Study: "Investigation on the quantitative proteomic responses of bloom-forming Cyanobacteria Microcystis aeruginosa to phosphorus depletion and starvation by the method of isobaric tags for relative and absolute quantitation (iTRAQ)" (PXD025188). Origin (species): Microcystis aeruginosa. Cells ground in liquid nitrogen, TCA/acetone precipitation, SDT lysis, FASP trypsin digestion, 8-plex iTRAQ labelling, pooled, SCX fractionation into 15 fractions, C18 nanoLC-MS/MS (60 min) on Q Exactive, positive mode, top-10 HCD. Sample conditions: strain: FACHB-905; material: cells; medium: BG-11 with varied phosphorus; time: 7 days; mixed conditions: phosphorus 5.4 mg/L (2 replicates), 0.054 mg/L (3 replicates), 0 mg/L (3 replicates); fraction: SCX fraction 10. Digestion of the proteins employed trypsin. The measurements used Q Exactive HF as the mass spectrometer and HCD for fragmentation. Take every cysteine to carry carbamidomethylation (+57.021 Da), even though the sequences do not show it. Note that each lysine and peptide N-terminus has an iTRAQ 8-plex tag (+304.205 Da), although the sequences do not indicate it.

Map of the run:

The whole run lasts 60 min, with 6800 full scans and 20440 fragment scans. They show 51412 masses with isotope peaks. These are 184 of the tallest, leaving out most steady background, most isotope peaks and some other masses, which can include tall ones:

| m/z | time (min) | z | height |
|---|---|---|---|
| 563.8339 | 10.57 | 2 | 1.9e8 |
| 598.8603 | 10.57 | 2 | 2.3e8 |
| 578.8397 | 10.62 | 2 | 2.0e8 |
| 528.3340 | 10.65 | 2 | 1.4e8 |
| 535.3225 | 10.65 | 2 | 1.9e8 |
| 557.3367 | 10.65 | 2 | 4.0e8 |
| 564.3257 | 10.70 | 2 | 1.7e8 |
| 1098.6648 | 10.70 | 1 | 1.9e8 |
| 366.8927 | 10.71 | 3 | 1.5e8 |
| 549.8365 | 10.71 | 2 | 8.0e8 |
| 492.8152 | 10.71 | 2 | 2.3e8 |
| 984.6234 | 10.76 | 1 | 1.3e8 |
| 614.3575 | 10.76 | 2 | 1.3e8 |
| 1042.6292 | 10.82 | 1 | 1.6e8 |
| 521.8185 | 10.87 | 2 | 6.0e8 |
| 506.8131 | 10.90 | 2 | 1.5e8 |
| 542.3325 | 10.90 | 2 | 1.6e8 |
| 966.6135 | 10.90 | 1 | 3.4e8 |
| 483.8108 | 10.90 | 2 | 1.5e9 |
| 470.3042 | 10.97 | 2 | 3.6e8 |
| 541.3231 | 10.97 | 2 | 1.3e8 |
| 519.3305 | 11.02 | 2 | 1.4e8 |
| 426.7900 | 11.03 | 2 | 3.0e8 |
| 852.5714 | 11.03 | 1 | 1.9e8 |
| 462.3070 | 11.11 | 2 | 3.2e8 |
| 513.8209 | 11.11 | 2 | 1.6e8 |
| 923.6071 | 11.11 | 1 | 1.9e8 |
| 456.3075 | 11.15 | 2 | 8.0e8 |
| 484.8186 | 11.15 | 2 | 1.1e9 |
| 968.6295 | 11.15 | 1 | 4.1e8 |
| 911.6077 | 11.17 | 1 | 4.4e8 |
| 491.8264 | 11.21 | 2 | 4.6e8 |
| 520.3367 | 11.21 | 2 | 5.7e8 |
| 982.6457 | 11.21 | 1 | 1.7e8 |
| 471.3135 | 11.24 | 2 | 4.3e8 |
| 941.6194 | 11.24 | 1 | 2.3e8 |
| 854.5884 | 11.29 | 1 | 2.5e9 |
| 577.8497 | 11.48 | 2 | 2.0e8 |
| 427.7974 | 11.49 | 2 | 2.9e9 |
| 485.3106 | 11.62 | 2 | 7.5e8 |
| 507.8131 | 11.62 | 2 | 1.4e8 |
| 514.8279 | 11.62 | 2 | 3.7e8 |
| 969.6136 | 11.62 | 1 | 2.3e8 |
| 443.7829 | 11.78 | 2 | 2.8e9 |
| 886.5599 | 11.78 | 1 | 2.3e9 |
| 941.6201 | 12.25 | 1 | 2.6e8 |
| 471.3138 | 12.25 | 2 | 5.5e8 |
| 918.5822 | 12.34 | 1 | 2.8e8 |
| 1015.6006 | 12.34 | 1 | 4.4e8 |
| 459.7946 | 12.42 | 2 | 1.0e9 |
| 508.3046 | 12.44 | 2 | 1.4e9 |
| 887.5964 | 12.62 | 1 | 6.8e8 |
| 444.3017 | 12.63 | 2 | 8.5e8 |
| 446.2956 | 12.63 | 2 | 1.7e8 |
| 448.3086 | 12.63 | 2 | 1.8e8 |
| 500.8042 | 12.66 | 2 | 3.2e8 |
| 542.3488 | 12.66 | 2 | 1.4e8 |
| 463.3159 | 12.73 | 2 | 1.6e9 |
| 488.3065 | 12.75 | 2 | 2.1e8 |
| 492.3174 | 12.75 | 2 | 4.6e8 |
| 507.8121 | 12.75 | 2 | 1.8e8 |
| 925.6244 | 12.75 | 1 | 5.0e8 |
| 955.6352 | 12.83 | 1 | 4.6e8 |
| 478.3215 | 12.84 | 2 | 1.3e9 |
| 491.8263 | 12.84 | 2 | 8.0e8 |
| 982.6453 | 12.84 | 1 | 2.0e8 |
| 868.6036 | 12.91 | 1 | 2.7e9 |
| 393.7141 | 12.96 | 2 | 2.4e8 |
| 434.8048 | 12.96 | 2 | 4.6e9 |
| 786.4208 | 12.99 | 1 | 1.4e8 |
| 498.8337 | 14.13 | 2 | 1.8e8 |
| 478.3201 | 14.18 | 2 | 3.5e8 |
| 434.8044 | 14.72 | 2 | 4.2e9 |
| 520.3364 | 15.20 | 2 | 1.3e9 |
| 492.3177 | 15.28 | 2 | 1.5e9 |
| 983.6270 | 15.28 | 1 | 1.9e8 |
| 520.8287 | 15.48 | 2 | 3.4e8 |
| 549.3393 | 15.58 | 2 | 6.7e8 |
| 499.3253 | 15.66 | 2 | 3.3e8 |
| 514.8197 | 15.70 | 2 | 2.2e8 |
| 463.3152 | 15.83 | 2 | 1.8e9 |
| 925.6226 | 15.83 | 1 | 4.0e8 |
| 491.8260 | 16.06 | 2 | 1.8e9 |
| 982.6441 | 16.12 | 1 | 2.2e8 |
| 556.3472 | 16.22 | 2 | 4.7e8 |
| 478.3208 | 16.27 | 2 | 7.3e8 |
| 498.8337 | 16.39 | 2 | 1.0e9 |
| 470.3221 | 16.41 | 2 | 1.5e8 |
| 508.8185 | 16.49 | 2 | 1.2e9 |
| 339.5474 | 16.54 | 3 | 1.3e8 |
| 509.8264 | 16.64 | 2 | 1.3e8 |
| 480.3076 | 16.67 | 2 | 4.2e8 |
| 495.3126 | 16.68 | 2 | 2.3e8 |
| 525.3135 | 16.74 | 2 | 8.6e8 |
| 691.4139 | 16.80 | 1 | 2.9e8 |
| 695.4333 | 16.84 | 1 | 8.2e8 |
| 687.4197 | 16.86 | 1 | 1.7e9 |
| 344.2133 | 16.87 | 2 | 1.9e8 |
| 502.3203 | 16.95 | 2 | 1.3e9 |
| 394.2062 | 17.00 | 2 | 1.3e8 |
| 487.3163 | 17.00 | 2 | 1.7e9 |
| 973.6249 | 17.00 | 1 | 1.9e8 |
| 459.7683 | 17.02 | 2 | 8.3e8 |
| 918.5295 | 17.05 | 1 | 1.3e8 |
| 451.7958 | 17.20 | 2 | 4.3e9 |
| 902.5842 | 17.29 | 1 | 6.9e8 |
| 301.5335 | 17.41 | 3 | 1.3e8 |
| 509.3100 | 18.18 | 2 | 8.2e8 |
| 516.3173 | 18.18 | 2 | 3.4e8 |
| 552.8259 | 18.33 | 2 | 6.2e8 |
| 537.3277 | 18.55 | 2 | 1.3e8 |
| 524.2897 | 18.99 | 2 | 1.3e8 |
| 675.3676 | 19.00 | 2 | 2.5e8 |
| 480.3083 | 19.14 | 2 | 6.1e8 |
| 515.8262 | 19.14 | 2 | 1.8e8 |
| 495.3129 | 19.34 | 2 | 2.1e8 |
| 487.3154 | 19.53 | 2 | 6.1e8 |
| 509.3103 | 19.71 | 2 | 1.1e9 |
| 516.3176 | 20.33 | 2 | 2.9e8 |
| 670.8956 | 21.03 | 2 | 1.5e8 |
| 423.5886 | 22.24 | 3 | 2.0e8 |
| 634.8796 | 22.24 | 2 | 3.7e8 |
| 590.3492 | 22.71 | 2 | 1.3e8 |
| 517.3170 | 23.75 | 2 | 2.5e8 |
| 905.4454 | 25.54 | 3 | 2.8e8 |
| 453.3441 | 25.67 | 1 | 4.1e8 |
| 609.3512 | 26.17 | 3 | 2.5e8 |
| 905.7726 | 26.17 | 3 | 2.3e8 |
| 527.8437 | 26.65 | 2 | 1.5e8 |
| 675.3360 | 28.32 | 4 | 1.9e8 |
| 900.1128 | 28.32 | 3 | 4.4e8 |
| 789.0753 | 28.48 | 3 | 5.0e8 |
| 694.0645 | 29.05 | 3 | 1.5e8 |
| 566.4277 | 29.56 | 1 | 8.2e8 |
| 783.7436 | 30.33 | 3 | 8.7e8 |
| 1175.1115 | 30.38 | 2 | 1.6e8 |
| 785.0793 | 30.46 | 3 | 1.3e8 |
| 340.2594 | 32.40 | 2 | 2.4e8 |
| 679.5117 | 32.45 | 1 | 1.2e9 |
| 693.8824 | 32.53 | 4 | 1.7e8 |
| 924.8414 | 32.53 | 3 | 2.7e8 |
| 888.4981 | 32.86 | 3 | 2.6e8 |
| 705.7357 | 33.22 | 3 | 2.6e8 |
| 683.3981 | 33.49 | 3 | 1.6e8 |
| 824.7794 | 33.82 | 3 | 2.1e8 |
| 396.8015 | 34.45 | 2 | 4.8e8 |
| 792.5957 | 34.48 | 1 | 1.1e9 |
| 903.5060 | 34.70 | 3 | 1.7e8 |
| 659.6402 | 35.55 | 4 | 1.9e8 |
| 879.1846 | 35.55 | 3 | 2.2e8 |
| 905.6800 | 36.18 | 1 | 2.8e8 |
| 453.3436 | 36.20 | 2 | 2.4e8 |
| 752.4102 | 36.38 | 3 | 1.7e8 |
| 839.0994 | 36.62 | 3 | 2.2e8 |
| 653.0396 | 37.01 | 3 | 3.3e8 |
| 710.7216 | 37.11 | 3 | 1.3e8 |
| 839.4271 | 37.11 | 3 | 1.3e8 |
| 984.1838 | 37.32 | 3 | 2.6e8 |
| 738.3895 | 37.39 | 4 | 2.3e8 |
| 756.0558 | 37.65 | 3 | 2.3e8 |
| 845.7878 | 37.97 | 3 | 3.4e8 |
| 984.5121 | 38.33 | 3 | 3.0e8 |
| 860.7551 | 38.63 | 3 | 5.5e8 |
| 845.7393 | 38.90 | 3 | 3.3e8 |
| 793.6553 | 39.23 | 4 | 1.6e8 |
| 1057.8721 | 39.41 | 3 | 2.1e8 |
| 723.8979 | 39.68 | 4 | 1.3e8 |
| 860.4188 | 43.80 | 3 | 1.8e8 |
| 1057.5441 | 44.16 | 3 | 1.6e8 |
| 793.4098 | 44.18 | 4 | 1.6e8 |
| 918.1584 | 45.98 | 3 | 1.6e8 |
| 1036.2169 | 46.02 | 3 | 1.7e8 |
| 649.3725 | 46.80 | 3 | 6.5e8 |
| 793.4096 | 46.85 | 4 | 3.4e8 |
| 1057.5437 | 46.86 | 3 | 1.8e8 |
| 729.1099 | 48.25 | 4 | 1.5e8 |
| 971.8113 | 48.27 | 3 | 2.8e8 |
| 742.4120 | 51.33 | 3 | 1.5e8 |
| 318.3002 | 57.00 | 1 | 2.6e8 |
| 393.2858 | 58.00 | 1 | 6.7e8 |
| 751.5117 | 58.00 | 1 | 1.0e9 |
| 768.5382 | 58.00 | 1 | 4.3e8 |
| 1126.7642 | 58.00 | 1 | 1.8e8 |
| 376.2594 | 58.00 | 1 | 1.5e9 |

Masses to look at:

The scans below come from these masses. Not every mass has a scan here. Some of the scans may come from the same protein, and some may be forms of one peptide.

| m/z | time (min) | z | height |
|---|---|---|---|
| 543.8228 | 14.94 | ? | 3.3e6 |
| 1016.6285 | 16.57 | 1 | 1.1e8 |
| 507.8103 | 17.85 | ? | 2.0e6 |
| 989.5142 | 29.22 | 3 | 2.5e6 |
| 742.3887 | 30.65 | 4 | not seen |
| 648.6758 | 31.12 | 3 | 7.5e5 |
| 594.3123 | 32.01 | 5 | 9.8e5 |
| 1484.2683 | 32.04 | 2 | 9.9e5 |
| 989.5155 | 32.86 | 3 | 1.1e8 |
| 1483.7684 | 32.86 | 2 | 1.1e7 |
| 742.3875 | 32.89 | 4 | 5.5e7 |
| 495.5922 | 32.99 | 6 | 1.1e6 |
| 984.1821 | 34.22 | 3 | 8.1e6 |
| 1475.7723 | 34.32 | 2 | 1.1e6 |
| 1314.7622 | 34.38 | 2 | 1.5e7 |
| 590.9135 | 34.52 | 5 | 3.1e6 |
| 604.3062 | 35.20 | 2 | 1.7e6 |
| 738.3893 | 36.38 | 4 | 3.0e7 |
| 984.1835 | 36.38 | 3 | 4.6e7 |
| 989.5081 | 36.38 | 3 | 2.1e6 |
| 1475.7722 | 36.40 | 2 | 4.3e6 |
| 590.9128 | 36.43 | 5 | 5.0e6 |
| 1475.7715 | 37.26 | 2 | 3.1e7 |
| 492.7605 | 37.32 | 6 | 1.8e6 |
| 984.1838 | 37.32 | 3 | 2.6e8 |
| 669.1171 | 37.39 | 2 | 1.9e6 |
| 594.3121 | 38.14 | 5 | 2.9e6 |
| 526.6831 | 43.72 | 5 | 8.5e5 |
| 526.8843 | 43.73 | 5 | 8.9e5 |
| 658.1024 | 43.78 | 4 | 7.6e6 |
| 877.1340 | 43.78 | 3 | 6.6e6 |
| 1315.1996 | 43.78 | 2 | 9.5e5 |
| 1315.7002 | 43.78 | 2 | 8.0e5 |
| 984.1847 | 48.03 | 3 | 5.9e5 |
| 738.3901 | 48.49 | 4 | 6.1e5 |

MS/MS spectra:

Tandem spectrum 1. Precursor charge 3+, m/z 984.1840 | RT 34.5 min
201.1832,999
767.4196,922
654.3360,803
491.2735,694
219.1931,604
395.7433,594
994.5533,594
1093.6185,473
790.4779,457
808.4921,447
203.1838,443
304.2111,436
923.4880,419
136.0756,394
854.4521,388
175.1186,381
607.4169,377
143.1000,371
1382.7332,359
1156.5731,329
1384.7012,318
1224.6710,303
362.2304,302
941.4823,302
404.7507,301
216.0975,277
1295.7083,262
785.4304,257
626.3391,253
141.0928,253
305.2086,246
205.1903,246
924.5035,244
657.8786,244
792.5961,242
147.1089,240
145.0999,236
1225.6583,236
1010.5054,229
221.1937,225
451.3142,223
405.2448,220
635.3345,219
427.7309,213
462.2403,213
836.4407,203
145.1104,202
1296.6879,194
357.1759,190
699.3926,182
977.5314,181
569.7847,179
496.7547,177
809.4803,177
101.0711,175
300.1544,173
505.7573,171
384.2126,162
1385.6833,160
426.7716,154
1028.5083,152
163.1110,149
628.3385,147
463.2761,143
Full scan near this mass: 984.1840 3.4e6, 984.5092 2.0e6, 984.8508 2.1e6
Peak identities: 175.12: y1; 607.42: y2; 304.21: y2²⁺; 808.49: y4; 404.75: y4²⁺; 994.55: y6; 1093.62: y7; 1224.67: y8; 1295.71: y9; 1382.73: y10; 362.23: b1; 491.27: b2; 654.34: b3; 767.42: b4; 854.45: b5; 941.48: b6; 1028.51: b7; 1156.57: b8; 1384.70: b10; 790.48: y4-H2O; 395.74: y4-H2O²⁺; 977.53: y6-NH3; 836.44: b5-H2O; 1010.51: b7-H2O; 463.28: a2; 626.34: a3; 216.10: SQ internal; 300.15: LDA internal; 357.18: QLD internal; 101.07: Imm-Q; 136.08: Imm-Y; 305.21: tag ion
Putative IDs:
1. GEYLSSSQLDALSAMVADSNKR, probability 0.99

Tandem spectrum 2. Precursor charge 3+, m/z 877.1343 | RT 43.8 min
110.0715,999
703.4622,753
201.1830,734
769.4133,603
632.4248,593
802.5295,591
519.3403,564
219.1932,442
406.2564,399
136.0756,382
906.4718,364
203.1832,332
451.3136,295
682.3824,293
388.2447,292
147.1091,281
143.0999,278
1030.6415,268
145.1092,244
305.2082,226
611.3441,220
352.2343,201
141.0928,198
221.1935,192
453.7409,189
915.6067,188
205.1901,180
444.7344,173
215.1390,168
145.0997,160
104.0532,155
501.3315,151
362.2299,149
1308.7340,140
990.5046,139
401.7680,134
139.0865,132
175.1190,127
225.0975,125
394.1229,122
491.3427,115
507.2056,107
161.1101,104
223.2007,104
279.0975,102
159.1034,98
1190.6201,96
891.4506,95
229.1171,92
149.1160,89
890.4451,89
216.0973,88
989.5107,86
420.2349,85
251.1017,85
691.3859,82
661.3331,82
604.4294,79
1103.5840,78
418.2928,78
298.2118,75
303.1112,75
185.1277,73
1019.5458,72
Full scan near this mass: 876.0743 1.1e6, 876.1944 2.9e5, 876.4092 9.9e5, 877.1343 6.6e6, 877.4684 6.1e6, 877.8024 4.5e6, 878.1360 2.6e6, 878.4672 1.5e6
Peak identities: 451.31: y1; 611.34: y2; 682.38: y3; 769.41: y4; 906.47: y5; 453.74: y5²⁺; 1019.55: y6; 1190.62: y8; 661.33: y9²⁺; 406.26: b1; 519.34: b2; 632.42: b3; 703.46: b4; 802.53: b5; 915.61: b6; 1030.64: b7; 1308.73: b9; 444.73: y5-H2O²⁺; 501.33: b2-H2O; 491.34: a2; 604.43: a3; 185.13: IA internal; 225.10: HS internal; 229.12: ID internal; 251.10: DY-CO internal; 279.10: DY internal; 298.21: LIA internal; 303.11: MGN internal; 394.12: DYD internal; 507.21: IDYD internal; 104.05: Imm-M; 110.07: Imm-H; 136.08: Imm-Y; 305.21: tag ion
Putative IDs:
1. TLIAVIDYDMGNLHSACK, probability 0.99

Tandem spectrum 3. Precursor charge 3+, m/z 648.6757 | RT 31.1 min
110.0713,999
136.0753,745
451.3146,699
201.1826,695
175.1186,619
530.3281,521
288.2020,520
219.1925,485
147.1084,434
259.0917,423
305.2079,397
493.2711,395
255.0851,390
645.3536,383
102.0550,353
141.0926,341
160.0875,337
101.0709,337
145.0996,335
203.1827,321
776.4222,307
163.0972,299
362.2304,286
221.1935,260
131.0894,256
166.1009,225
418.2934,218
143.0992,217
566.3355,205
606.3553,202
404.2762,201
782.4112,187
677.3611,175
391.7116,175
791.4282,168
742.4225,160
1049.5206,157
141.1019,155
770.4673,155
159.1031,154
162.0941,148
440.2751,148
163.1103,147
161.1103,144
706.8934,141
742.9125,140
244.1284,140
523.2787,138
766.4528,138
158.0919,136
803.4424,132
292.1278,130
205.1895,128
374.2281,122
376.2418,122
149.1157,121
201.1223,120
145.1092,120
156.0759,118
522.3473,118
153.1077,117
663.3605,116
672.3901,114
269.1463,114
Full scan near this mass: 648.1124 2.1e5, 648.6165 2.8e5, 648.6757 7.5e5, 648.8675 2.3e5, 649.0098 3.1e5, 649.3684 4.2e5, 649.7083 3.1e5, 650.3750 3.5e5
Peak identities: 175.12: y1; 288.20: y2; 530.33: y4; 645.35: y5; 782.41: y6; 391.71: y6²⁺; 362.23: b1; 493.27: b2; 606.36: b3; 791.43: b5; 1049.52: b7; 158.09: y1-NH3; 101.07: Imm-Q; 102.06: Imm-E; 110.07: Imm-H
Putative IDs:
1. GMIGQEELHN(deam)LEIR, probability 0.99

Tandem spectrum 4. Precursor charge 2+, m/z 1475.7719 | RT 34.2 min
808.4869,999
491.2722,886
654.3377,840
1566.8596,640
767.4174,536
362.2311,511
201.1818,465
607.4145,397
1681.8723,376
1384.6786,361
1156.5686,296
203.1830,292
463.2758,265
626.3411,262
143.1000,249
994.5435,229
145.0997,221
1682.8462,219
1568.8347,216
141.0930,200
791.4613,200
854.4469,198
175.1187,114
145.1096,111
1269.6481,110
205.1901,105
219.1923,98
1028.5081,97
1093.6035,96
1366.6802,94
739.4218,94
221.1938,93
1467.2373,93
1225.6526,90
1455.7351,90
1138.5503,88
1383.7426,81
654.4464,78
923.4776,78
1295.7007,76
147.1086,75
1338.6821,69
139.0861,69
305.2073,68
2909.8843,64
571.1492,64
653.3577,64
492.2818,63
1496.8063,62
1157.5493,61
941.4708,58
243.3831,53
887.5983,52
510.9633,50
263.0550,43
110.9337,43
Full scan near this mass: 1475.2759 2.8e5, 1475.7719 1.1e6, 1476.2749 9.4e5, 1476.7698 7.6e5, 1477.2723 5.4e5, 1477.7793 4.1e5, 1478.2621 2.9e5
Same neutral mass as scan 1, at another charge and at about the same time. Shared peaks include scan 1's b8, b10, y1, y2, y4, y6, y7 and y9.
Peak identities: 175.12: y1; 607.41: y2; 808.49: y4; 994.54: y6; 1093.60: y7; 1295.70: y9; 1566.86: y12; 1681.87: y13; 362.23: b1; 491.27: b2; 654.34: b3; 767.42: b4; 854.45: b5; 941.47: b6; 1028.51: b7; 1156.57: b8; 1269.65: b9; 1384.68: b10; 1455.74: b11; 791.46: y4-NH3; 923.48: b6-H2O; 1138.55: b8-H2O; 1366.68: b10-H2O; 463.28: a2; 626.34: a3; 739.42: a4; 1467.24: parent-NH3²⁺
Putative IDs:
1. GEYLSSSQLDALSAMVADSNKR, probability 0.99

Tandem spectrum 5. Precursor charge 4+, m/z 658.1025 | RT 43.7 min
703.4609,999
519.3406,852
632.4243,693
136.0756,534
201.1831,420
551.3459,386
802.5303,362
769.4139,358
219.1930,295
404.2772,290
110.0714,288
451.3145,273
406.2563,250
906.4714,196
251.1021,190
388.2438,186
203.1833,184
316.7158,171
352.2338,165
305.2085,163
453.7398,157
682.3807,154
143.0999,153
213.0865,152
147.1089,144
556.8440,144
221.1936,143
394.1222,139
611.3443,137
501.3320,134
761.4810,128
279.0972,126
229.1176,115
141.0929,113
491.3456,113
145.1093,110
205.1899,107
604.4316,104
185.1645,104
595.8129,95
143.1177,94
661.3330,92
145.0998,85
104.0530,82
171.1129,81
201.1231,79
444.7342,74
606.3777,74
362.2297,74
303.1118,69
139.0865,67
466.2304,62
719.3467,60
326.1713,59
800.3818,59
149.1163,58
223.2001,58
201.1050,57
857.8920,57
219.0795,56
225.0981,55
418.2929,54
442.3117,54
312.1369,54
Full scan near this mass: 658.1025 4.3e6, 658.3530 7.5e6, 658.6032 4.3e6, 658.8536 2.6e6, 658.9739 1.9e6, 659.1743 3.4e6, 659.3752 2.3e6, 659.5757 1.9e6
Same neutral mass as scan 2, in a different charge state and at about the same time. The peaks in common include that scan's b5, y1, y2, y3, y4, y5, y5²⁺ and y9²⁺.
Peak identities: 451.31: y1; 611.34: y2; 682.38: y3; 769.41: y4; 906.47: y5; 453.74: y5²⁺; 595.81: y8²⁺; 661.33: y9²⁺; 800.38: y11²⁺; 857.89: y12²⁺; 406.26: b1; 519.34: b2; 632.42: b3; 703.46: b4; 802.53: b5; 444.73: y5-H2O²⁺; 501.33: b2-H2O; 491.35: a2; 604.43: a3; 143.12: AV-CO internal; 171.11: AV internal; 201.12: ID-CO internal; 225.10: HS internal; 229.12: ID internal; 251.10: DY-CO internal; 279.10: DY internal; 303.11: MGN internal; 394.12: DYD internal; 104.05: Imm-M; 110.07: Imm-H; 136.08: Imm-Y; 305.21: tag ion
Putative IDs:
1. TLIAVIDYDMGNLHSACK, probability 0.99

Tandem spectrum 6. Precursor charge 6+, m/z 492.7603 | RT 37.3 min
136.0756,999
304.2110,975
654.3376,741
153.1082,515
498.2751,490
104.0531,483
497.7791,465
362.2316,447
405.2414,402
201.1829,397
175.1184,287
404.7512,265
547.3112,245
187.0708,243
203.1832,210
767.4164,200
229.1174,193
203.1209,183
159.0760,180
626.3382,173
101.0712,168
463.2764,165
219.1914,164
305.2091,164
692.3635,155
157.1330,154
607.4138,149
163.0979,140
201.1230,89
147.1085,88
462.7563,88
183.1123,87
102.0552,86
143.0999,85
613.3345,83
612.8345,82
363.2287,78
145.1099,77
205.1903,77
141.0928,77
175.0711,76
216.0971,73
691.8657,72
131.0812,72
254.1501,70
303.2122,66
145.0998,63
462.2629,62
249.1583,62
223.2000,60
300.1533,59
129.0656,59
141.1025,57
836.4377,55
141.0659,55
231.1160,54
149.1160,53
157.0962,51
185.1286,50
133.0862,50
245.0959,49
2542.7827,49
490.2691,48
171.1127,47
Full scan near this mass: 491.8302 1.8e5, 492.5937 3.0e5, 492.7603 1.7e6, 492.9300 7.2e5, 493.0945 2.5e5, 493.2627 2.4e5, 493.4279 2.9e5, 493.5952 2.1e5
Peak identities: 175.12: y1; 607.41: y2; 304.21: y2²⁺; 405.24: y4²⁺; 462.76: y5²⁺; 498.28: y6²⁺; 613.33: y8²⁺; 692.36: y10²⁺; 362.23: b1; 654.34: b3; 767.42: b4; 836.44: b5-H2O; 463.28: a2; 626.34: a3; 131.08: SA-CO internal; 141.07: SA-H2O internal; 157.13: AL-CO internal; 159.08: SA internal; 171.11: VA internal; 175.07: SS internal; 183.11: LS-H2O internal; 185.13: AL internal; 187.07: DA internal; 201.12: LS internal; 203.12: MV-CO internal; 216.10: SQ internal; 229.12: LD internal; 231.12: MV internal; 300.15: LDA internal; 101.07: Imm-Q; 102.06: Imm-E; 104.05: Imm-M; 136.08: Imm-Y; 305.21: tag ion
Putative IDs:
1. GEYLSSSQLDALSAMVADSN(deam)KR, probability 0.45
2. GEYLSSSQLDALSAMVADSNKR isolated at M+1, probability 0.25
3. GEYLSSSQ(deam)LDALSAMVADSNKR, probability 0.10
4. anything else, probability 0.20

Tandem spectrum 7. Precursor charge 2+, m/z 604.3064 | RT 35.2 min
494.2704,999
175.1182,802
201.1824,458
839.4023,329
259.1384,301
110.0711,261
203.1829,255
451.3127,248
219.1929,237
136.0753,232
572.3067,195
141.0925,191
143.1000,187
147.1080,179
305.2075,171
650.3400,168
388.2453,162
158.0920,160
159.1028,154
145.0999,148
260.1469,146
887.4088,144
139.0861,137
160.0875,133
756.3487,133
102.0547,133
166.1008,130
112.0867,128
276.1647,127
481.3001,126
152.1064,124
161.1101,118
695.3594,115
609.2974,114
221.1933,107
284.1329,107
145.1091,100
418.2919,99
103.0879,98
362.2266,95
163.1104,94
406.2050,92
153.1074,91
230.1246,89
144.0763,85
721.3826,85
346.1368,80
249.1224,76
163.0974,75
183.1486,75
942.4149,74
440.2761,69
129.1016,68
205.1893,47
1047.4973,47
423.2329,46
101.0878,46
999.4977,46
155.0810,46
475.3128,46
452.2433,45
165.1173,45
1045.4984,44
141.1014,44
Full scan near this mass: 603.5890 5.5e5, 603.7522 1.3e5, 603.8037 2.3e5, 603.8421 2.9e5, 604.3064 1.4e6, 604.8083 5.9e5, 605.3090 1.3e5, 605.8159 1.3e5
Peak identities: 175.12: y1; 276.16: y2; 423.23: y3; 494.27: y4; 609.30: y5; 452.24: b1; 158.09: y1-NH3; 259.14: y2-NH3; 406.21: y3-NH3; 650.34: b3-CH4SO; 721.38: b4-CH4SO; 572.31: parent-CH4SO²⁺; 112.09: Imm-R-NH3
Putative IDs:
1. M(ox)FDAFTR, probability 0.99

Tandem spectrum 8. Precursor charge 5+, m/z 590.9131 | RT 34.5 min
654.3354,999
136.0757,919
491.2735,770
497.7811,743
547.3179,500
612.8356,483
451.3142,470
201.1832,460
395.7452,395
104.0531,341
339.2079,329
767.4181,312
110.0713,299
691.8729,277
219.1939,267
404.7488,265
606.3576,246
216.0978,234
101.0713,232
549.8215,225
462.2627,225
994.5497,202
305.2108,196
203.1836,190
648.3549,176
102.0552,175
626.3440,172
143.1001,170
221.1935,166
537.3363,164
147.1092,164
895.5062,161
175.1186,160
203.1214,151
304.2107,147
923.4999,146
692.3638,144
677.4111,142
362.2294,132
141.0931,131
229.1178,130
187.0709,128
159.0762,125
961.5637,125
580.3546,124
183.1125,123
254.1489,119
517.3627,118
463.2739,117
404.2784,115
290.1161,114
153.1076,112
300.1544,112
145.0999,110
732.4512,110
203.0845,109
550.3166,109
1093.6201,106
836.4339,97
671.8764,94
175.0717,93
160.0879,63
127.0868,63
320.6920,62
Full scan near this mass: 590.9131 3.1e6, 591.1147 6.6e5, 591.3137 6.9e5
Same neutral mass as scan 4, at another charge and at about the same time. Shared peaks include scan 4's b1, b2, b3, b4, y1, y6 and y7.
Peak identities: 175.12: y1; 304.21: y2²⁺; 404.75: y4²⁺; 462.26: y5²⁺; 994.55: y6; 497.78: y6²⁺; 1093.62: y7; 547.32: y7²⁺; 612.84: y8²⁺; 648.35: y9²⁺; 691.87: y10²⁺; 362.23: b1; 491.27: b2; 654.34: b3; 767.42: b4; 395.75: y4-H2O²⁺; 836.43: b5-H2O; 463.27: a2; 626.34: a3; 159.08: SA internal; 175.07: SS internal; 187.07: DA internal; 203.08: AM internal; 216.10: SQ internal; 229.12: LD internal; 290.12: SAM internal; 300.15: LDA internal; 101.07: Imm-Q; 102.06: Imm-E; 104.05: Imm-M; 136.08: Imm-Y; 305.21: tag ion
Putative IDs:
1. GEYLSSSQLDALSAMVADSNKR, probability 0.99

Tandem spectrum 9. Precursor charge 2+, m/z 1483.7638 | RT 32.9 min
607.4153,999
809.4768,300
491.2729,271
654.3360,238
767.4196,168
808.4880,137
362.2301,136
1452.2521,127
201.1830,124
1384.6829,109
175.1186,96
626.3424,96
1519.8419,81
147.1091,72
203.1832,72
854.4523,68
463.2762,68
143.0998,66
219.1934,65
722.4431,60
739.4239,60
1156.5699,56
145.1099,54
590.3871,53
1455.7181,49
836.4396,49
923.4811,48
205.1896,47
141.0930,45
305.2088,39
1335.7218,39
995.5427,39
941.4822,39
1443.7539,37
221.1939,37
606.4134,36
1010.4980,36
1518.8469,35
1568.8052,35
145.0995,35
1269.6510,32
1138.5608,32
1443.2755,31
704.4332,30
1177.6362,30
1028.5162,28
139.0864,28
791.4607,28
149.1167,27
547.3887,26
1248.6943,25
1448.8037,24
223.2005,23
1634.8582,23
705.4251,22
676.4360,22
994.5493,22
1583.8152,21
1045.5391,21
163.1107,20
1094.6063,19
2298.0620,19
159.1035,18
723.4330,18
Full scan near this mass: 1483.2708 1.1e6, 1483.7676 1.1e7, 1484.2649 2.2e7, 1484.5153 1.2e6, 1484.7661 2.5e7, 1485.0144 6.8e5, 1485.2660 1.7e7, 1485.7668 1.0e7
Against scan 1, the neutral mass is about 15.98 Da heavier. Shared peaks include scan 1's b6, b7, b8, b10, y1, y2, y4 and y6.
Peak identities: 175.12: y1; 607.42: y2; 808.49: y4; 994.55: y6; 362.23: b1; 491.27: b2; 654.34: b3; 767.42: b4; 854.45: b5; 941.48: b6; 1028.52: b7; 1156.57: b8; 1269.65: b9; 1384.68: b10; 1455.72: b11; 1568.81: b12; 590.39: y2-NH3; 704.43: y3-NH3; 791.46: y4-NH3; 1518.85: y12-CH4SO; 836.44: b5-H2O; 923.48: b6-H2O; 1010.50: b7-H2O; 1138.56: b8-H2O; 463.28: a2; 626.34: a3; 739.42: a4; 305.21: tag ion
Putative IDs:
1. GEYLSSSQLDALSAM(ox)VADSNKR, probability 0.99

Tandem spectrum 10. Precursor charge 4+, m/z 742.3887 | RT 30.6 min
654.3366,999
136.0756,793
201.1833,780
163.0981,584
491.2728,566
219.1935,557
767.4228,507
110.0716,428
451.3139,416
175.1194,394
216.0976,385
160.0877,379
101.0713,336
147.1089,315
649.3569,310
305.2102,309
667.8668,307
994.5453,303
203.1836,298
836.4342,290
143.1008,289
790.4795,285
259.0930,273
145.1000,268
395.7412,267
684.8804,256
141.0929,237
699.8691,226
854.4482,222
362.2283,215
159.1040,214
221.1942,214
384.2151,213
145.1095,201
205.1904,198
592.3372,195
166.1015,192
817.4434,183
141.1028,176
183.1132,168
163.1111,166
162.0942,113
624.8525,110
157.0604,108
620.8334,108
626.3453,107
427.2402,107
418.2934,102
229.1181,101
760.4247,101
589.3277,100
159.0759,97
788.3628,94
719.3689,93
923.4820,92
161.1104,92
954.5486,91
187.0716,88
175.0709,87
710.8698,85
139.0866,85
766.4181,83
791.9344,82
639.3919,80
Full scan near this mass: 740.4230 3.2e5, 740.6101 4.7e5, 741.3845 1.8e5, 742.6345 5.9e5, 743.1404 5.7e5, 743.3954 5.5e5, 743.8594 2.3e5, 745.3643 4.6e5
The same neutral mass as scan 9, at another charge, but 2 min earlier. Shared peaks include that scan's b1, b2, b3, b4, b5, y1 and y6.
Peak identities: 175.12: y1; 994.55: y6; 620.83: y8²⁺; 699.87: y10²⁺; 791.93: y12²⁺; 362.23: b1; 491.27: b2; 654.34: b3; 767.42: b4; 854.45: b5; 790.48: y4-H2O; 395.74: y4-H2O²⁺; 667.87: y10-CH4SO²⁺; 836.43: b5-H2O; 923.48: b6-H2O; 626.35: a3; 101.07: Imm-Q; 136.08: Imm-Y; 305.21: tag ion
Putative IDs:
1. GEYLSSSQLDALSAM(ox)VADSNKR, probability 0.90

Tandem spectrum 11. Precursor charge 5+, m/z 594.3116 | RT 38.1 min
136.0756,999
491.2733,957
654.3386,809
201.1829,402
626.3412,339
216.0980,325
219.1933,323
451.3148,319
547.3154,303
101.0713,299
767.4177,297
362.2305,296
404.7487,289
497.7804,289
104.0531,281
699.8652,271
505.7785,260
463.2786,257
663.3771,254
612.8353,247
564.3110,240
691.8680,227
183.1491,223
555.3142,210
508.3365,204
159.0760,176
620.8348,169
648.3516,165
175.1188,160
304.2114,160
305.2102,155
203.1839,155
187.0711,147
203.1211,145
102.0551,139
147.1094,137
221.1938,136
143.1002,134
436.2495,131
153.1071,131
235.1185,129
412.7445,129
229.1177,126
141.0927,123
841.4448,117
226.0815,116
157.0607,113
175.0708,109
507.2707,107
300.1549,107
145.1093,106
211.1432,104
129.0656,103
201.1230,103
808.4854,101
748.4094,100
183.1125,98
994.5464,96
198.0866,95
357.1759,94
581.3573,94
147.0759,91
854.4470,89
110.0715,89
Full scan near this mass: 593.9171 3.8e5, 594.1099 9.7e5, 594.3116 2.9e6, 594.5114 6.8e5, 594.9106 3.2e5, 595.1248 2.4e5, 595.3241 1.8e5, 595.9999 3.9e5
Peak identities: 175.12: y1; 304.21: y2²⁺; 808.49: y4; 404.75: y4²⁺; 994.55: y6; 497.78: y6²⁺; 547.32: y7²⁺; 620.83: y8²⁺; 699.87: y10²⁺; 362.23: b1; 491.27: b2; 654.34: b3; 767.42: b4; 854.45: b5; 463.28: a2; 626.34: a3; 147.08: SS-CO internal; 157.06: SS-H2O internal; 159.08: SA internal; 175.07: SS internal; 183.11: LS-H2O internal; 187.07: DA internal; 198.09: SQ-H2O internal; 201.12: LS internal; 216.10: SQ internal; 229.12: LD internal; 300.15: LDA internal; 357.18: QLD internal; 101.07: Imm-Q; 102.06: Imm-E; 104.05: Imm-M; 136.08: Imm-Y; 305.21: tag ion
Putative IDs:
1. GEYLSSSQLDALSAM(ox)VADSNKR isolated at M+1, probability 0.95

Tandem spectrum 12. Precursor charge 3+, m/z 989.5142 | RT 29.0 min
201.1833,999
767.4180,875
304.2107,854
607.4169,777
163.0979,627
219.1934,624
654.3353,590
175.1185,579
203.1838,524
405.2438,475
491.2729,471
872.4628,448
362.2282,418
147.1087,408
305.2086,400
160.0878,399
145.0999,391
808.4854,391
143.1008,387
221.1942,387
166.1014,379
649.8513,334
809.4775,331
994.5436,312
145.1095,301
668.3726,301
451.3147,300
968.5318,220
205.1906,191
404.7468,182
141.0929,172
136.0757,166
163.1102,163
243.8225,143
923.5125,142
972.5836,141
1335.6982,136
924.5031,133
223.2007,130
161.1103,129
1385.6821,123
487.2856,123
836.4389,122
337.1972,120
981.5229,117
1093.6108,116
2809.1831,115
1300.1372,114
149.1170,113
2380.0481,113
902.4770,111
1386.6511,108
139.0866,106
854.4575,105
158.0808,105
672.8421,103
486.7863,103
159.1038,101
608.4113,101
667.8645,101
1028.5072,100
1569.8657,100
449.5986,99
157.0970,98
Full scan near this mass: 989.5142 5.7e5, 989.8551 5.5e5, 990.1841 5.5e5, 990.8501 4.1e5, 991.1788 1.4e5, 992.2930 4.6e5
Same neutral mass as scan 10, at another charge, but 2 min earlier. Shared peaks include scan 10's b1, b2, b3, b4, b5, y1 and y6.
Peak identities: 175.12: y1; 607.42: y2; 304.21: y2²⁺; 808.49: y4; 404.75: y4²⁺; 923.51: y5; 994.54: y6; 1093.61: y7; 362.23: b1; 491.27: b2; 654.34: b3; 767.42: b4; 854.46: b5; 1028.51: b7; 836.44: b5-H2O; 136.08: Imm-Y; 305.21: tag ion
Putative IDs:
1. GEYLSSSQLDALSAM(ox)VADSNKR, probability 0.99

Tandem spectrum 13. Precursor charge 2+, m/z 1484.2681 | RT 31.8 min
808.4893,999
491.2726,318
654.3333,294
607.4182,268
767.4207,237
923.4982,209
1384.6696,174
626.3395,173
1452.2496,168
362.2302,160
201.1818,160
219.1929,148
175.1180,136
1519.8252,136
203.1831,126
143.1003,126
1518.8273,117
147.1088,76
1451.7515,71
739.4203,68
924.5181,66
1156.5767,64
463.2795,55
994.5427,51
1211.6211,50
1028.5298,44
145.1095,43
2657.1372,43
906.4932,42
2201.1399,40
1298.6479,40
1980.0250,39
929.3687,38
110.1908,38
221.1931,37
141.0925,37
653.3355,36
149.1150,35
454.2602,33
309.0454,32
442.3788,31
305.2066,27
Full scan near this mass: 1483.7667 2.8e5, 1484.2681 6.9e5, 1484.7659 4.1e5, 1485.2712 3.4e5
Peak identities: 175.12: y1; 607.42: y2; 808.49: y4; 923.50: y5; 994.54: y6; 362.23: b1; 491.27: b2; 654.33: b3; 767.42: b4; 1028.53: b7; 1156.58: b8; 1384.67: b10; 906.49: y5-NH3; 463.28: a2; 626.34: a3; 739.42: a4
Putative IDs:
1. GEYLSSSQLDALSAM(ox)VADSNKR isolated at M+1, probability 0.99

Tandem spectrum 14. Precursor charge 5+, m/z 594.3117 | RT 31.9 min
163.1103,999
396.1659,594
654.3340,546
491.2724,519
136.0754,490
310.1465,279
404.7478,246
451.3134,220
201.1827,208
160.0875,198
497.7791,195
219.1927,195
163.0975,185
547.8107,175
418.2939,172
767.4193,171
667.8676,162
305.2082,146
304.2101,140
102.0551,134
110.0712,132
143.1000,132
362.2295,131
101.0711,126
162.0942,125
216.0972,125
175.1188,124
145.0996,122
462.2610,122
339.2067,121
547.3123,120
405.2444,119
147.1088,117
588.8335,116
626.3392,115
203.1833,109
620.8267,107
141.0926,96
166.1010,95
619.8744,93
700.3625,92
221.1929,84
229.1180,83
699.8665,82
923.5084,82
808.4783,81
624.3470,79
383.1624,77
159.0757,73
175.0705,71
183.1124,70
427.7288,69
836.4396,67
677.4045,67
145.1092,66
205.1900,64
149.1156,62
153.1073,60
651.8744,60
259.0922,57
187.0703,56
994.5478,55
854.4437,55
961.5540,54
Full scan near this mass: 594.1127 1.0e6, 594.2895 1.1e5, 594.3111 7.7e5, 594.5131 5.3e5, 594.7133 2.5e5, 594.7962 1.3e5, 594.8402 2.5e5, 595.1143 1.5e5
Peak identities: 175.12: y1; 304.21: y2²⁺; 808.48: y4; 404.75: y4²⁺; 923.51: y5; 462.26: y5²⁺; 994.55: y6; 497.78: y6²⁺; 547.31: y7²⁺; 620.83: y8²⁺; 699.87: y10²⁺; 362.23: b1; 491.27: b2; 654.33: b3; 767.42: b4; 854.44: b5; 588.83: y8-CH4SO²⁺; 667.87: y10-CH4SO²⁺; 836.44: b5-H2O; 626.34: a3; 101.07: Imm-Q; 102.06: Imm-E; 136.08: Imm-Y; 305.21: tag ion; 547.81: y7²⁺ 13C; 700.36: y10²⁺ 13C
Putative IDs:
1. GEYLSSSQLDALSAM(ox)VADSNKR isolated at M+1, probability 0.95

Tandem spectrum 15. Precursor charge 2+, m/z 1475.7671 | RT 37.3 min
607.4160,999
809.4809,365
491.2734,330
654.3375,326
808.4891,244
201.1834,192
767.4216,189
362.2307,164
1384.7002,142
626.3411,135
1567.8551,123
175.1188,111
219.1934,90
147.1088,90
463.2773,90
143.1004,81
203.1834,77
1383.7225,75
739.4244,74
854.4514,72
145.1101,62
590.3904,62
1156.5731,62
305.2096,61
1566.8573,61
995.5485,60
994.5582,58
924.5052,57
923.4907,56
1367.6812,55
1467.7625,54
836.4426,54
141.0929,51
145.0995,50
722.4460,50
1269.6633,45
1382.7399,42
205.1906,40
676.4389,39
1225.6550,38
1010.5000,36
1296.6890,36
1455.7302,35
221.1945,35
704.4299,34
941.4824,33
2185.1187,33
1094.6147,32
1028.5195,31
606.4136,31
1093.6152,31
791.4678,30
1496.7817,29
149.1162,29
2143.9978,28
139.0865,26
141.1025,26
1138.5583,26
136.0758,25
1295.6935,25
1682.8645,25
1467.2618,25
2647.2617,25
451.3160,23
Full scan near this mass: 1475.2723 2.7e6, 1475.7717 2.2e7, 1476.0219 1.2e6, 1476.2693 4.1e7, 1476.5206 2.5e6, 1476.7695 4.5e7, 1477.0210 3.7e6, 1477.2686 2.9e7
The same neutral mass as scan 8, in a different charge state, but 3 min later. Recurring here: that scan's b1, b2, b3, b4, y1, y6 and y7.
Peak identities: 175.12: y1; 607.42: y2; 808.49: y4; 994.56: y6; 1093.62: y7; 1295.69: y9; 1382.74: y10; 1566.86: y12; 362.23: b1; 491.27: b2; 654.34: b3; 767.42: b4; 854.45: b5; 941.48: b6; 1028.52: b7; 1156.57: b8; 1269.66: b9; 1384.70: b10; 1455.73: b11; 590.39: y2-NH3; 704.43: y3-NH3; 791.47: y4-NH3; 836.44: b5-H2O; 923.49: b6-H2O; 1010.50: b7-H2O; 1138.56: b8-H2O; 1367.68: b10-NH3; 463.28: a2; 626.34: a3; 739.42: a4; 1467.26: parent-NH3²⁺; 136.08: Imm-Y; 305.21: tag ion; 1094.61: y7 13C; 1296.69: y9 13C; 1467.76: parent-NH3²⁺ 13C
Putative IDs:
1. GEYLSSSQLDALSAMVADSNKR, probability 0.99

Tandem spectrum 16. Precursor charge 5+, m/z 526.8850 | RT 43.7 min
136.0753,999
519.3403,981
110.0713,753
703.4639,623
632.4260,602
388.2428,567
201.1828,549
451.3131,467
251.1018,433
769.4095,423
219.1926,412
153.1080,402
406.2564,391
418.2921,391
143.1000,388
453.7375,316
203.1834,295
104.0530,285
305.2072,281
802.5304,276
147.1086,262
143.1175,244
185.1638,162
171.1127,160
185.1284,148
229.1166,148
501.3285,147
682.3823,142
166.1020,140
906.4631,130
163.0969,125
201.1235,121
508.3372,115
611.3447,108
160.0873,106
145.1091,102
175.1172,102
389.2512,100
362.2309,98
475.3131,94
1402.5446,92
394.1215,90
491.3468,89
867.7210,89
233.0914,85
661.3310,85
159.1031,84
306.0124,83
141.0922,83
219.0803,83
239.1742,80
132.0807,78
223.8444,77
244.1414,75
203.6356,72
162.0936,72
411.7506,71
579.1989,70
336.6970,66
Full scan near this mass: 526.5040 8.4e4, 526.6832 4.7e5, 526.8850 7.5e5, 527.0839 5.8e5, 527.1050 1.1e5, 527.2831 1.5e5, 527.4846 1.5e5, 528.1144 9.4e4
Peak identities: 451.31: y1; 611.34: y2; 682.38: y3; 769.41: y4; 906.46: y5; 453.74: y5²⁺; 661.33: y9²⁺; 406.26: b1; 519.34: b2; 632.43: b3; 703.46: b4; 802.53: b5; 501.33: b2-H2O; 491.35: a2; 143.12: AV-CO internal; 171.11: AV internal; 185.13: IA internal; 201.12: ID-CO internal; 229.12: ID internal; 394.12: DYD internal; 104.05: Imm-M; 110.07: Imm-H; 136.08: Imm-Y
Putative IDs:
1. TLIAVIDYDMGNLHSACK isolated at M+1, probability 0.98

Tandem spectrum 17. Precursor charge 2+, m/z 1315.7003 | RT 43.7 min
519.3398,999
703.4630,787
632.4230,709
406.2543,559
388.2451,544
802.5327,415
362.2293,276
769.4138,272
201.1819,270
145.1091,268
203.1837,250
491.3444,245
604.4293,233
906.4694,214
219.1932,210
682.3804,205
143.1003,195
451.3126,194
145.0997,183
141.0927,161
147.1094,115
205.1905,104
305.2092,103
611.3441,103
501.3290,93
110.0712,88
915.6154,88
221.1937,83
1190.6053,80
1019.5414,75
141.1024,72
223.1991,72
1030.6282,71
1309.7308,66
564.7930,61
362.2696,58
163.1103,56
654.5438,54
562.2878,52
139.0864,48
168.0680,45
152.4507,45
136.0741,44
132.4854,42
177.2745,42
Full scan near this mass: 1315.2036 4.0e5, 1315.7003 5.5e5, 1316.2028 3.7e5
Peak identities: 451.31: y1; 611.34: y2; 682.38: y3; 769.41: y4; 906.47: y5; 1019.54: y6; 1190.61: y8; 406.25: b1; 519.34: b2; 632.42: b3; 703.46: b4; 802.53: b5; 915.62: b6; 1030.63: b7; 501.33: b2-H2O; 491.34: a2; 604.43: a3; 110.07: Imm-H; 136.07: Imm-Y; 305.21: tag ion
Putative IDs:
1. TLIAVIDYDMGNLHSACK isolated at M+1, probability 0.99

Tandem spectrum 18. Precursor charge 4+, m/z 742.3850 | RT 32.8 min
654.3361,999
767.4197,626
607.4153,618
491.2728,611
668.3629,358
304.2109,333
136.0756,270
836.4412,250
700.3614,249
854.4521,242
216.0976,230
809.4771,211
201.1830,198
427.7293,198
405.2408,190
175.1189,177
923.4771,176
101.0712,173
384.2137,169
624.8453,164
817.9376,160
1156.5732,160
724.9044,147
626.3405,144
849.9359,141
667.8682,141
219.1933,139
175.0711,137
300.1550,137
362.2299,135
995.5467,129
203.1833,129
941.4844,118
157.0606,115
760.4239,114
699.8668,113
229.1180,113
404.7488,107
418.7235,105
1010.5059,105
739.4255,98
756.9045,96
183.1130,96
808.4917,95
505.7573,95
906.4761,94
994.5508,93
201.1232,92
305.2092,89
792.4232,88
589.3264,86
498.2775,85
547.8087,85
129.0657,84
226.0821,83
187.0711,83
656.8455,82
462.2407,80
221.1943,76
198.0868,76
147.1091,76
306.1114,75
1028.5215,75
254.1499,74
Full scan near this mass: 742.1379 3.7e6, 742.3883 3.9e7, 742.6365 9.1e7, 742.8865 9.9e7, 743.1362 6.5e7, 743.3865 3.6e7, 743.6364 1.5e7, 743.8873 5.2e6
The same neutral mass as scan 9, at another charge and at about the same time. The peaks in common include scan 9's b5, b6, b7, b8, y1, y2, y4 and y6.
Peak identities: 175.12: y1; 607.42: y2; 304.21: y2²⁺; 808.49: y4; 404.75: y4²⁺; 994.55: y6; 699.87: y10²⁺; 362.23: b1; 491.27: b2; 654.34: b3; 767.42: b4; 854.45: b5; 941.48: b6; 1028.52: b7; 1156.57: b8; 667.87: y10-CH4SO²⁺; 836.44: b5-H2O; 923.48: b6-H2O; 1010.51: b7-H2O; 626.34: a3; 739.43: a4; 157.06: SS-H2O internal; 175.07: SS internal; 183.11: LS-H2O internal; 187.07: DA internal; 198.09: SQ-H2O internal; 201.12: LS internal; 216.10: SQ internal; 229.12: LD internal; 300.16: LDA internal; 306.11: SAM(ox) internal; 101.07: Imm-Q; 136.08: Imm-Y; 305.21: tag ion
Putative IDs:
1. GEYLSSSQLDALSAM(ox)VADSNKR, probability 0.99

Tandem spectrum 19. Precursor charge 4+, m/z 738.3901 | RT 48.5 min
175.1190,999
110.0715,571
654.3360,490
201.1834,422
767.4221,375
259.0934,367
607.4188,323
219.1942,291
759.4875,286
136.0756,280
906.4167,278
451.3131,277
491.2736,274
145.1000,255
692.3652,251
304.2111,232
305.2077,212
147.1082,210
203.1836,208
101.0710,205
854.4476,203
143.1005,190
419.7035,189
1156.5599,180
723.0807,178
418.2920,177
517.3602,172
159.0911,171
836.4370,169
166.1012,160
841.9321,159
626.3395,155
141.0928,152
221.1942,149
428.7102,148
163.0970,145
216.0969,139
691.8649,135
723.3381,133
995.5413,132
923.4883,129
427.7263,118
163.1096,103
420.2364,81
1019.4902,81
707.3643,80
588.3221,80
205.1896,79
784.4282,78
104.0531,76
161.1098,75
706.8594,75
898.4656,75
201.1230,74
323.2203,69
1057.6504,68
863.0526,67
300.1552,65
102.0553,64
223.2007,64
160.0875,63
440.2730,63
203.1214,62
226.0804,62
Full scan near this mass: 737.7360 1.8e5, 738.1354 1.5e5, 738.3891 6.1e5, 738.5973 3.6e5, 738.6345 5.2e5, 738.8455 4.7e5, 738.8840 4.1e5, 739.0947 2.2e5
Same neutral mass as scan 1, in a different charge state, but 14 min later. Shared peaks include that scan's b2, b3, b4, b5, b8, y1, y2 and y2²⁺.
Peak identities: 175.12: y1; 607.42: y2; 304.21: y2²⁺; 691.86: y10²⁺; 491.27: b2; 654.34: b3; 767.42: b4; 854.45: b5; 1156.56: b8; 836.44: b5-H2O; 923.49: b6-H2O; 626.34: a3; 300.16: LDA internal; 101.07: Imm-Q; 102.06: Imm-E; 104.05: Imm-M; 136.08: Imm-Y
Putative IDs:
1. GEYLSSSQLDALSAMVADSNKR, probability 0.90

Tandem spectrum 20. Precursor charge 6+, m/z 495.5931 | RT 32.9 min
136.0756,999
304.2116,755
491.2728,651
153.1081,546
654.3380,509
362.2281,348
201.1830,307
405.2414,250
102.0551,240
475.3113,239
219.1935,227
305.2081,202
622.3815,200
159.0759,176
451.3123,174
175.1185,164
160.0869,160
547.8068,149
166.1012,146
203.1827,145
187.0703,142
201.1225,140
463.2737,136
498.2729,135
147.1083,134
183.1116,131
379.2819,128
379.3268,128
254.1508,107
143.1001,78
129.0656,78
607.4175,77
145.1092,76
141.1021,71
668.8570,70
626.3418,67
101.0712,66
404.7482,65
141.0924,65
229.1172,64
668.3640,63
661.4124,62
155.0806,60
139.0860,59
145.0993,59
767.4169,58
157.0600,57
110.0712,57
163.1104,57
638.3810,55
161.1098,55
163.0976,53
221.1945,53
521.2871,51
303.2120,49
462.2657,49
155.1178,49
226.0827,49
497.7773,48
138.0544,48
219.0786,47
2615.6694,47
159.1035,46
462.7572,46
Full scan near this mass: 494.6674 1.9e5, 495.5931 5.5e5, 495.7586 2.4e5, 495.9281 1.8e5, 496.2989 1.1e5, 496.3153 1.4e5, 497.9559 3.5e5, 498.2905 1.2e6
Peak identities: 175.12: y1; 607.42: y2; 304.21: y2²⁺; 405.24: y4²⁺; 462.76: y5²⁺; 498.27: y6²⁺; 547.81: y7²⁺; 491.27: b2; 654.34: b3; 767.42: b4; 626.34: a3; 159.08: SA internal; 183.11: LS-H2O internal; 187.07: DA internal; 201.12: LS internal; 219.08: AM(ox) internal; 229.12: LD internal; 101.07: Imm-Q; 102.06: Imm-E; 136.08: Imm-Y
Putative IDs:
1. GEYLSSSQLDALSAM(ox)VADSN(deam)KR isolated at M+1, probability 0.85
2. anything else, probability 0.15

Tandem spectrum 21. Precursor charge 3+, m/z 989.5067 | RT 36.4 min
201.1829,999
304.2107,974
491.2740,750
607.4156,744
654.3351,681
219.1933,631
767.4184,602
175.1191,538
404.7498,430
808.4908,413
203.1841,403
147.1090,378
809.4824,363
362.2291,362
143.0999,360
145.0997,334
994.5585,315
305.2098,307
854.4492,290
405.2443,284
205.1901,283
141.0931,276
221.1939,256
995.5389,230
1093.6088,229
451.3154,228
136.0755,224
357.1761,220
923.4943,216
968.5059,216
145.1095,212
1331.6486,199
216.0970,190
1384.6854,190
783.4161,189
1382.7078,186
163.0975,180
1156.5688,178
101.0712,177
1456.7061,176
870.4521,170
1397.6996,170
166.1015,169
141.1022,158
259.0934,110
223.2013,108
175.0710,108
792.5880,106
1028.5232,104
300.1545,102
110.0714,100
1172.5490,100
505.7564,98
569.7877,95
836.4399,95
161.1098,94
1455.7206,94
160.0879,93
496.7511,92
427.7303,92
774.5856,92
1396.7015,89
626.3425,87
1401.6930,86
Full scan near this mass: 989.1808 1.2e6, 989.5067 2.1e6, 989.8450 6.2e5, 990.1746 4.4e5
The same neutral mass as scan 18, at another charge, but 4 min later. The peaks in common include that scan's b7, b8, y1, y2, y2²⁺, y4, y4²⁺ and y6.
Peak identities: 175.12: y1; 607.42: y2; 304.21: y2²⁺; 808.49: y4; 404.75: y4²⁺; 994.56: y6; 1093.61: y7; 362.23: b1; 491.27: b2; 654.34: b3; 767.42: b4; 854.45: b5; 1028.52: b7; 1156.57: b8; 1384.69: b10; 1455.72: b11; 1396.70: b21²⁺; 783.42: y12-NH3²⁺; 836.44: b5-H2O; 626.34: a3; 175.07: SS internal; 216.10: SQ internal; 300.15: LDA internal; 357.18: QLD internal; 101.07: Imm-Q; 136.08: Imm-Y; 305.21: tag ion
Putative IDs:
1. GEYLSSSQLDALSAM(ox)VADSNKR, probability 0.99

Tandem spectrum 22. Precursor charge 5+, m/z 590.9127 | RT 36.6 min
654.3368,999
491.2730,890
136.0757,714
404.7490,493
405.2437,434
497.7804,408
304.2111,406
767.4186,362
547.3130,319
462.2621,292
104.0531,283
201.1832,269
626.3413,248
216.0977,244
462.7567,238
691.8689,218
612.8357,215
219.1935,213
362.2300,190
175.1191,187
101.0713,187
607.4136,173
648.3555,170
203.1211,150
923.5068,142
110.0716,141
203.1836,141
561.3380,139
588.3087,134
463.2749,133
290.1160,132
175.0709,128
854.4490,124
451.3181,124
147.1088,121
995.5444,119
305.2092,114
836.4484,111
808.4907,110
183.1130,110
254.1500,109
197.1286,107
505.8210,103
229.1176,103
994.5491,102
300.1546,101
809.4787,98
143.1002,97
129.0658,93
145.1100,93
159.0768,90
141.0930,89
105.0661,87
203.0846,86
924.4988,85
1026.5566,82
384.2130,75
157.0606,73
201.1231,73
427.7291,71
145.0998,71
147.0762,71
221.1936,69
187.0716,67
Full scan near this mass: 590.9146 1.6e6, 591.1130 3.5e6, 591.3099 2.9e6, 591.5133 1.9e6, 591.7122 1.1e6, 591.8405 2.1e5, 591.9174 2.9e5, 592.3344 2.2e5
Same precursor as scan 8, but 2 min later. Shared peaks include scan 8's y4²⁺, y5²⁺, y6, y6²⁺, y7²⁺, y8²⁺, y9²⁺ and y10²⁺.
Peak identities: 175.12: y1; 607.41: y2; 304.21: y2²⁺; 808.49: y4; 404.75: y4²⁺; 923.51: y5; 462.26: y5²⁺; 994.55: y6; 497.78: y6²⁺; 547.31: y7²⁺; 612.84: y8²⁺; 648.36: y9²⁺; 691.87: y10²⁺; 362.23: b1; 491.27: b2; 654.34: b3; 767.42: b4; 854.45: b5; 836.45: b5-H2O; 463.27: a2; 626.34: a3; 147.08: SS-CO internal; 157.06: SS-H2O internal; 159.08: SA internal; 175.07: SS internal; 183.11: LS-H2O internal; 187.07: DA internal; 201.12: LS internal; 203.08: AM internal; 216.10: SQ internal; 229.12: LD internal; 290.12: SAM internal; 300.15: LDA internal; 101.07: Imm-Q; 104.05: Imm-M; 136.08: Imm-Y; 305.21: tag ion; 995.54: y6 13C
Putative IDs:
1. GEYLSSSQLDALSAMVADSNKR, probability 0.99

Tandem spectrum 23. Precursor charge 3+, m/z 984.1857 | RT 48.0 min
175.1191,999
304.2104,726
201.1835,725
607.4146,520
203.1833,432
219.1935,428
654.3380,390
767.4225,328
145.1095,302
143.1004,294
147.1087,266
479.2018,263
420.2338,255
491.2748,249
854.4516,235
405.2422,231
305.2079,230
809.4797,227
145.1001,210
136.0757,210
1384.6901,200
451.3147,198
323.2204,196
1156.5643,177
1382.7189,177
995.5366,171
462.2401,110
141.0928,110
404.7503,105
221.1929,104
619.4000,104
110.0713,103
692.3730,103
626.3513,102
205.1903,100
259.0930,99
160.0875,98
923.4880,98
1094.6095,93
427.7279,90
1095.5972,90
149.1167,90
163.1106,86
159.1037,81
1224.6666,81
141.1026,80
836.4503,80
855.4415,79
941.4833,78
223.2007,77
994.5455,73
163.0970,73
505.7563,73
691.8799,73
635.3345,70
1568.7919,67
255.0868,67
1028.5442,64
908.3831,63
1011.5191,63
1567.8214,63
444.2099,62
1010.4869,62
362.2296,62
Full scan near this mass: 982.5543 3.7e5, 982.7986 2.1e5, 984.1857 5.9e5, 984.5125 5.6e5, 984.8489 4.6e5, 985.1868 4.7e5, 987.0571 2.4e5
The same neutral mass as scan 19, in a different charge state and at about the same time. Recurring here: scan 19's b3, b4, b5, b8, y1, y2, y2²⁺ and y10²⁺.
Peak identities: 175.12: y1; 607.41: y2; 304.21: y2²⁺; 404.75: y4²⁺; 994.55: y6; 1224.67: y8; 1382.72: y10; 691.88: y10²⁺; 362.23: b1; 491.27: b2; 654.34: b3; 767.42: b4; 854.45: b5; 941.48: b6; 1156.56: b8; 1384.69: b10; 1568.79: b12; 836.45: b5-H2O; 923.49: b6-H2O; 1010.49: b7-H2O; 626.35: a3; 444.21: SQLD internal; 136.08: Imm-Y
Putative IDs:
1. GEYLSSSQLDALSAMVADSNKR, probability 0.99

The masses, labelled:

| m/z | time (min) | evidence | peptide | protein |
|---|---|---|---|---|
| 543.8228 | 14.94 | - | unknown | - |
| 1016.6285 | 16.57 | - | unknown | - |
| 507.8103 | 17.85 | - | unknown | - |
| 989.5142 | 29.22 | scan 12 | GEYLSSSQLDALSAM(ox)VADSNKR | cpcB1 |
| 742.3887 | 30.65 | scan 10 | GEYLSSSQLDALSAM(ox)VADSNKR | cpcB1 |
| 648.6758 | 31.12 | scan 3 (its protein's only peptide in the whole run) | GMIGQEELHN(deam)LEIR | Bacterioferritin (B0JJP9) (rests on one peptide) |
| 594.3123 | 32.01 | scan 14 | GEYLSSSQLDALSAM(ox)VADSNKR isolated at M+1 | cpcB1 |
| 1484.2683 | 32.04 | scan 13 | GEYLSSSQLDALSAM(ox)VADSNKR isolated at M+1 | cpcB1 |
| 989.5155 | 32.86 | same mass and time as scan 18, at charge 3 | GEYLSSSQLDALSAM(ox)VADSNKR | cpcB1 |
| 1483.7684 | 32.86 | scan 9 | GEYLSSSQLDALSAM(ox)VADSNKR | cpcB1 |
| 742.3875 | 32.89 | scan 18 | GEYLSSSQLDALSAM(ox)VADSNKR | cpcB1 |
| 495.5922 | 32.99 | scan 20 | GEYLSSSQLDALSAM(ox)VADSN(deam)KR isolated at M+1 | cpcB1 |
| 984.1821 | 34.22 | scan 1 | GEYLSSSQLDALSAMVADSNKR | cpcB1 |
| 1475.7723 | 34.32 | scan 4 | GEYLSSSQLDALSAMVADSNKR | cpcB1 |
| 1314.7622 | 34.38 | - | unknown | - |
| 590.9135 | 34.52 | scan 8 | GEYLSSSQLDALSAMVADSNKR | cpcB1 |
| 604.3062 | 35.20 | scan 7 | M(ox)FDAFTR | cpcB1 |
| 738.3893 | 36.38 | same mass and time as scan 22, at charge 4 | GEYLSSSQLDALSAMVADSNKR | cpcB1 |
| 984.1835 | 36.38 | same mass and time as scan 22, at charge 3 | GEYLSSSQLDALSAMVADSNKR | cpcB1 |
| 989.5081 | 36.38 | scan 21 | GEYLSSSQLDALSAM(ox)VADSNKR | cpcB1 |
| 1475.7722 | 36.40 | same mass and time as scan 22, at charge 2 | GEYLSSSQLDALSAMVADSNKR | cpcB1 |
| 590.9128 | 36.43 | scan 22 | GEYLSSSQLDALSAMVADSNKR | cpcB1 |
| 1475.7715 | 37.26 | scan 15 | GEYLSSSQLDALSAMVADSNKR | cpcB1 |
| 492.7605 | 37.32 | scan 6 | GEYLSSSQLDALSAMVADSN(deam)KR (modification uncertain) | cpcB1 |
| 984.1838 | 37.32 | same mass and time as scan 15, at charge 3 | GEYLSSSQLDALSAMVADSNKR | cpcB1 |
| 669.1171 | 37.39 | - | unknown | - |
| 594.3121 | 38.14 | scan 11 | GEYLSSSQLDALSAM(ox)VADSNKR isolated at M+1 | cpcB1 |
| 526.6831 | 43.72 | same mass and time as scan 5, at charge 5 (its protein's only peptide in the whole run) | TLIAVIDYDMGNLHSACK | hisH (rests on one peptide) |
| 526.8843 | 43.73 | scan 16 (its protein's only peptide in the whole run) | TLIAVIDYDMGNLHSACK isolated at M+1 | hisH (rests on one peptide) |
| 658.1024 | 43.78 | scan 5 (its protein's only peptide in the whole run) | TLIAVIDYDMGNLHSACK | hisH (rests on one peptide) |
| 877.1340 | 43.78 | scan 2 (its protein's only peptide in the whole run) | TLIAVIDYDMGNLHSACK | hisH (rests on one peptide) |
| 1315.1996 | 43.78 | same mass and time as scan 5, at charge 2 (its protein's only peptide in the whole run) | TLIAVIDYDMGNLHSACK | hisH (rests on one peptide) |
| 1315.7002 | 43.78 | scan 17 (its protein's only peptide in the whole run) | TLIAVIDYDMGNLHSACK isolated at M+1 | hisH (rests on one peptide) |
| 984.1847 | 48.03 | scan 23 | GEYLSSSQLDALSAMVADSNKR | cpcB1 |
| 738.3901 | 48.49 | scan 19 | GEYLSSSQLDALSAMVADSNKR | cpcB1 |

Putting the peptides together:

- Scans 1, 4, 6, 7, 8, 9, 10, 11, 12, 13, 14, 15, 18, 19, 20, 21, 22 and 23: 2 peptides of Phycocyanin beta subunit (cpcB1, B0JHB5). These scans cover residues 1-7 and 16-37 of its 172 residues.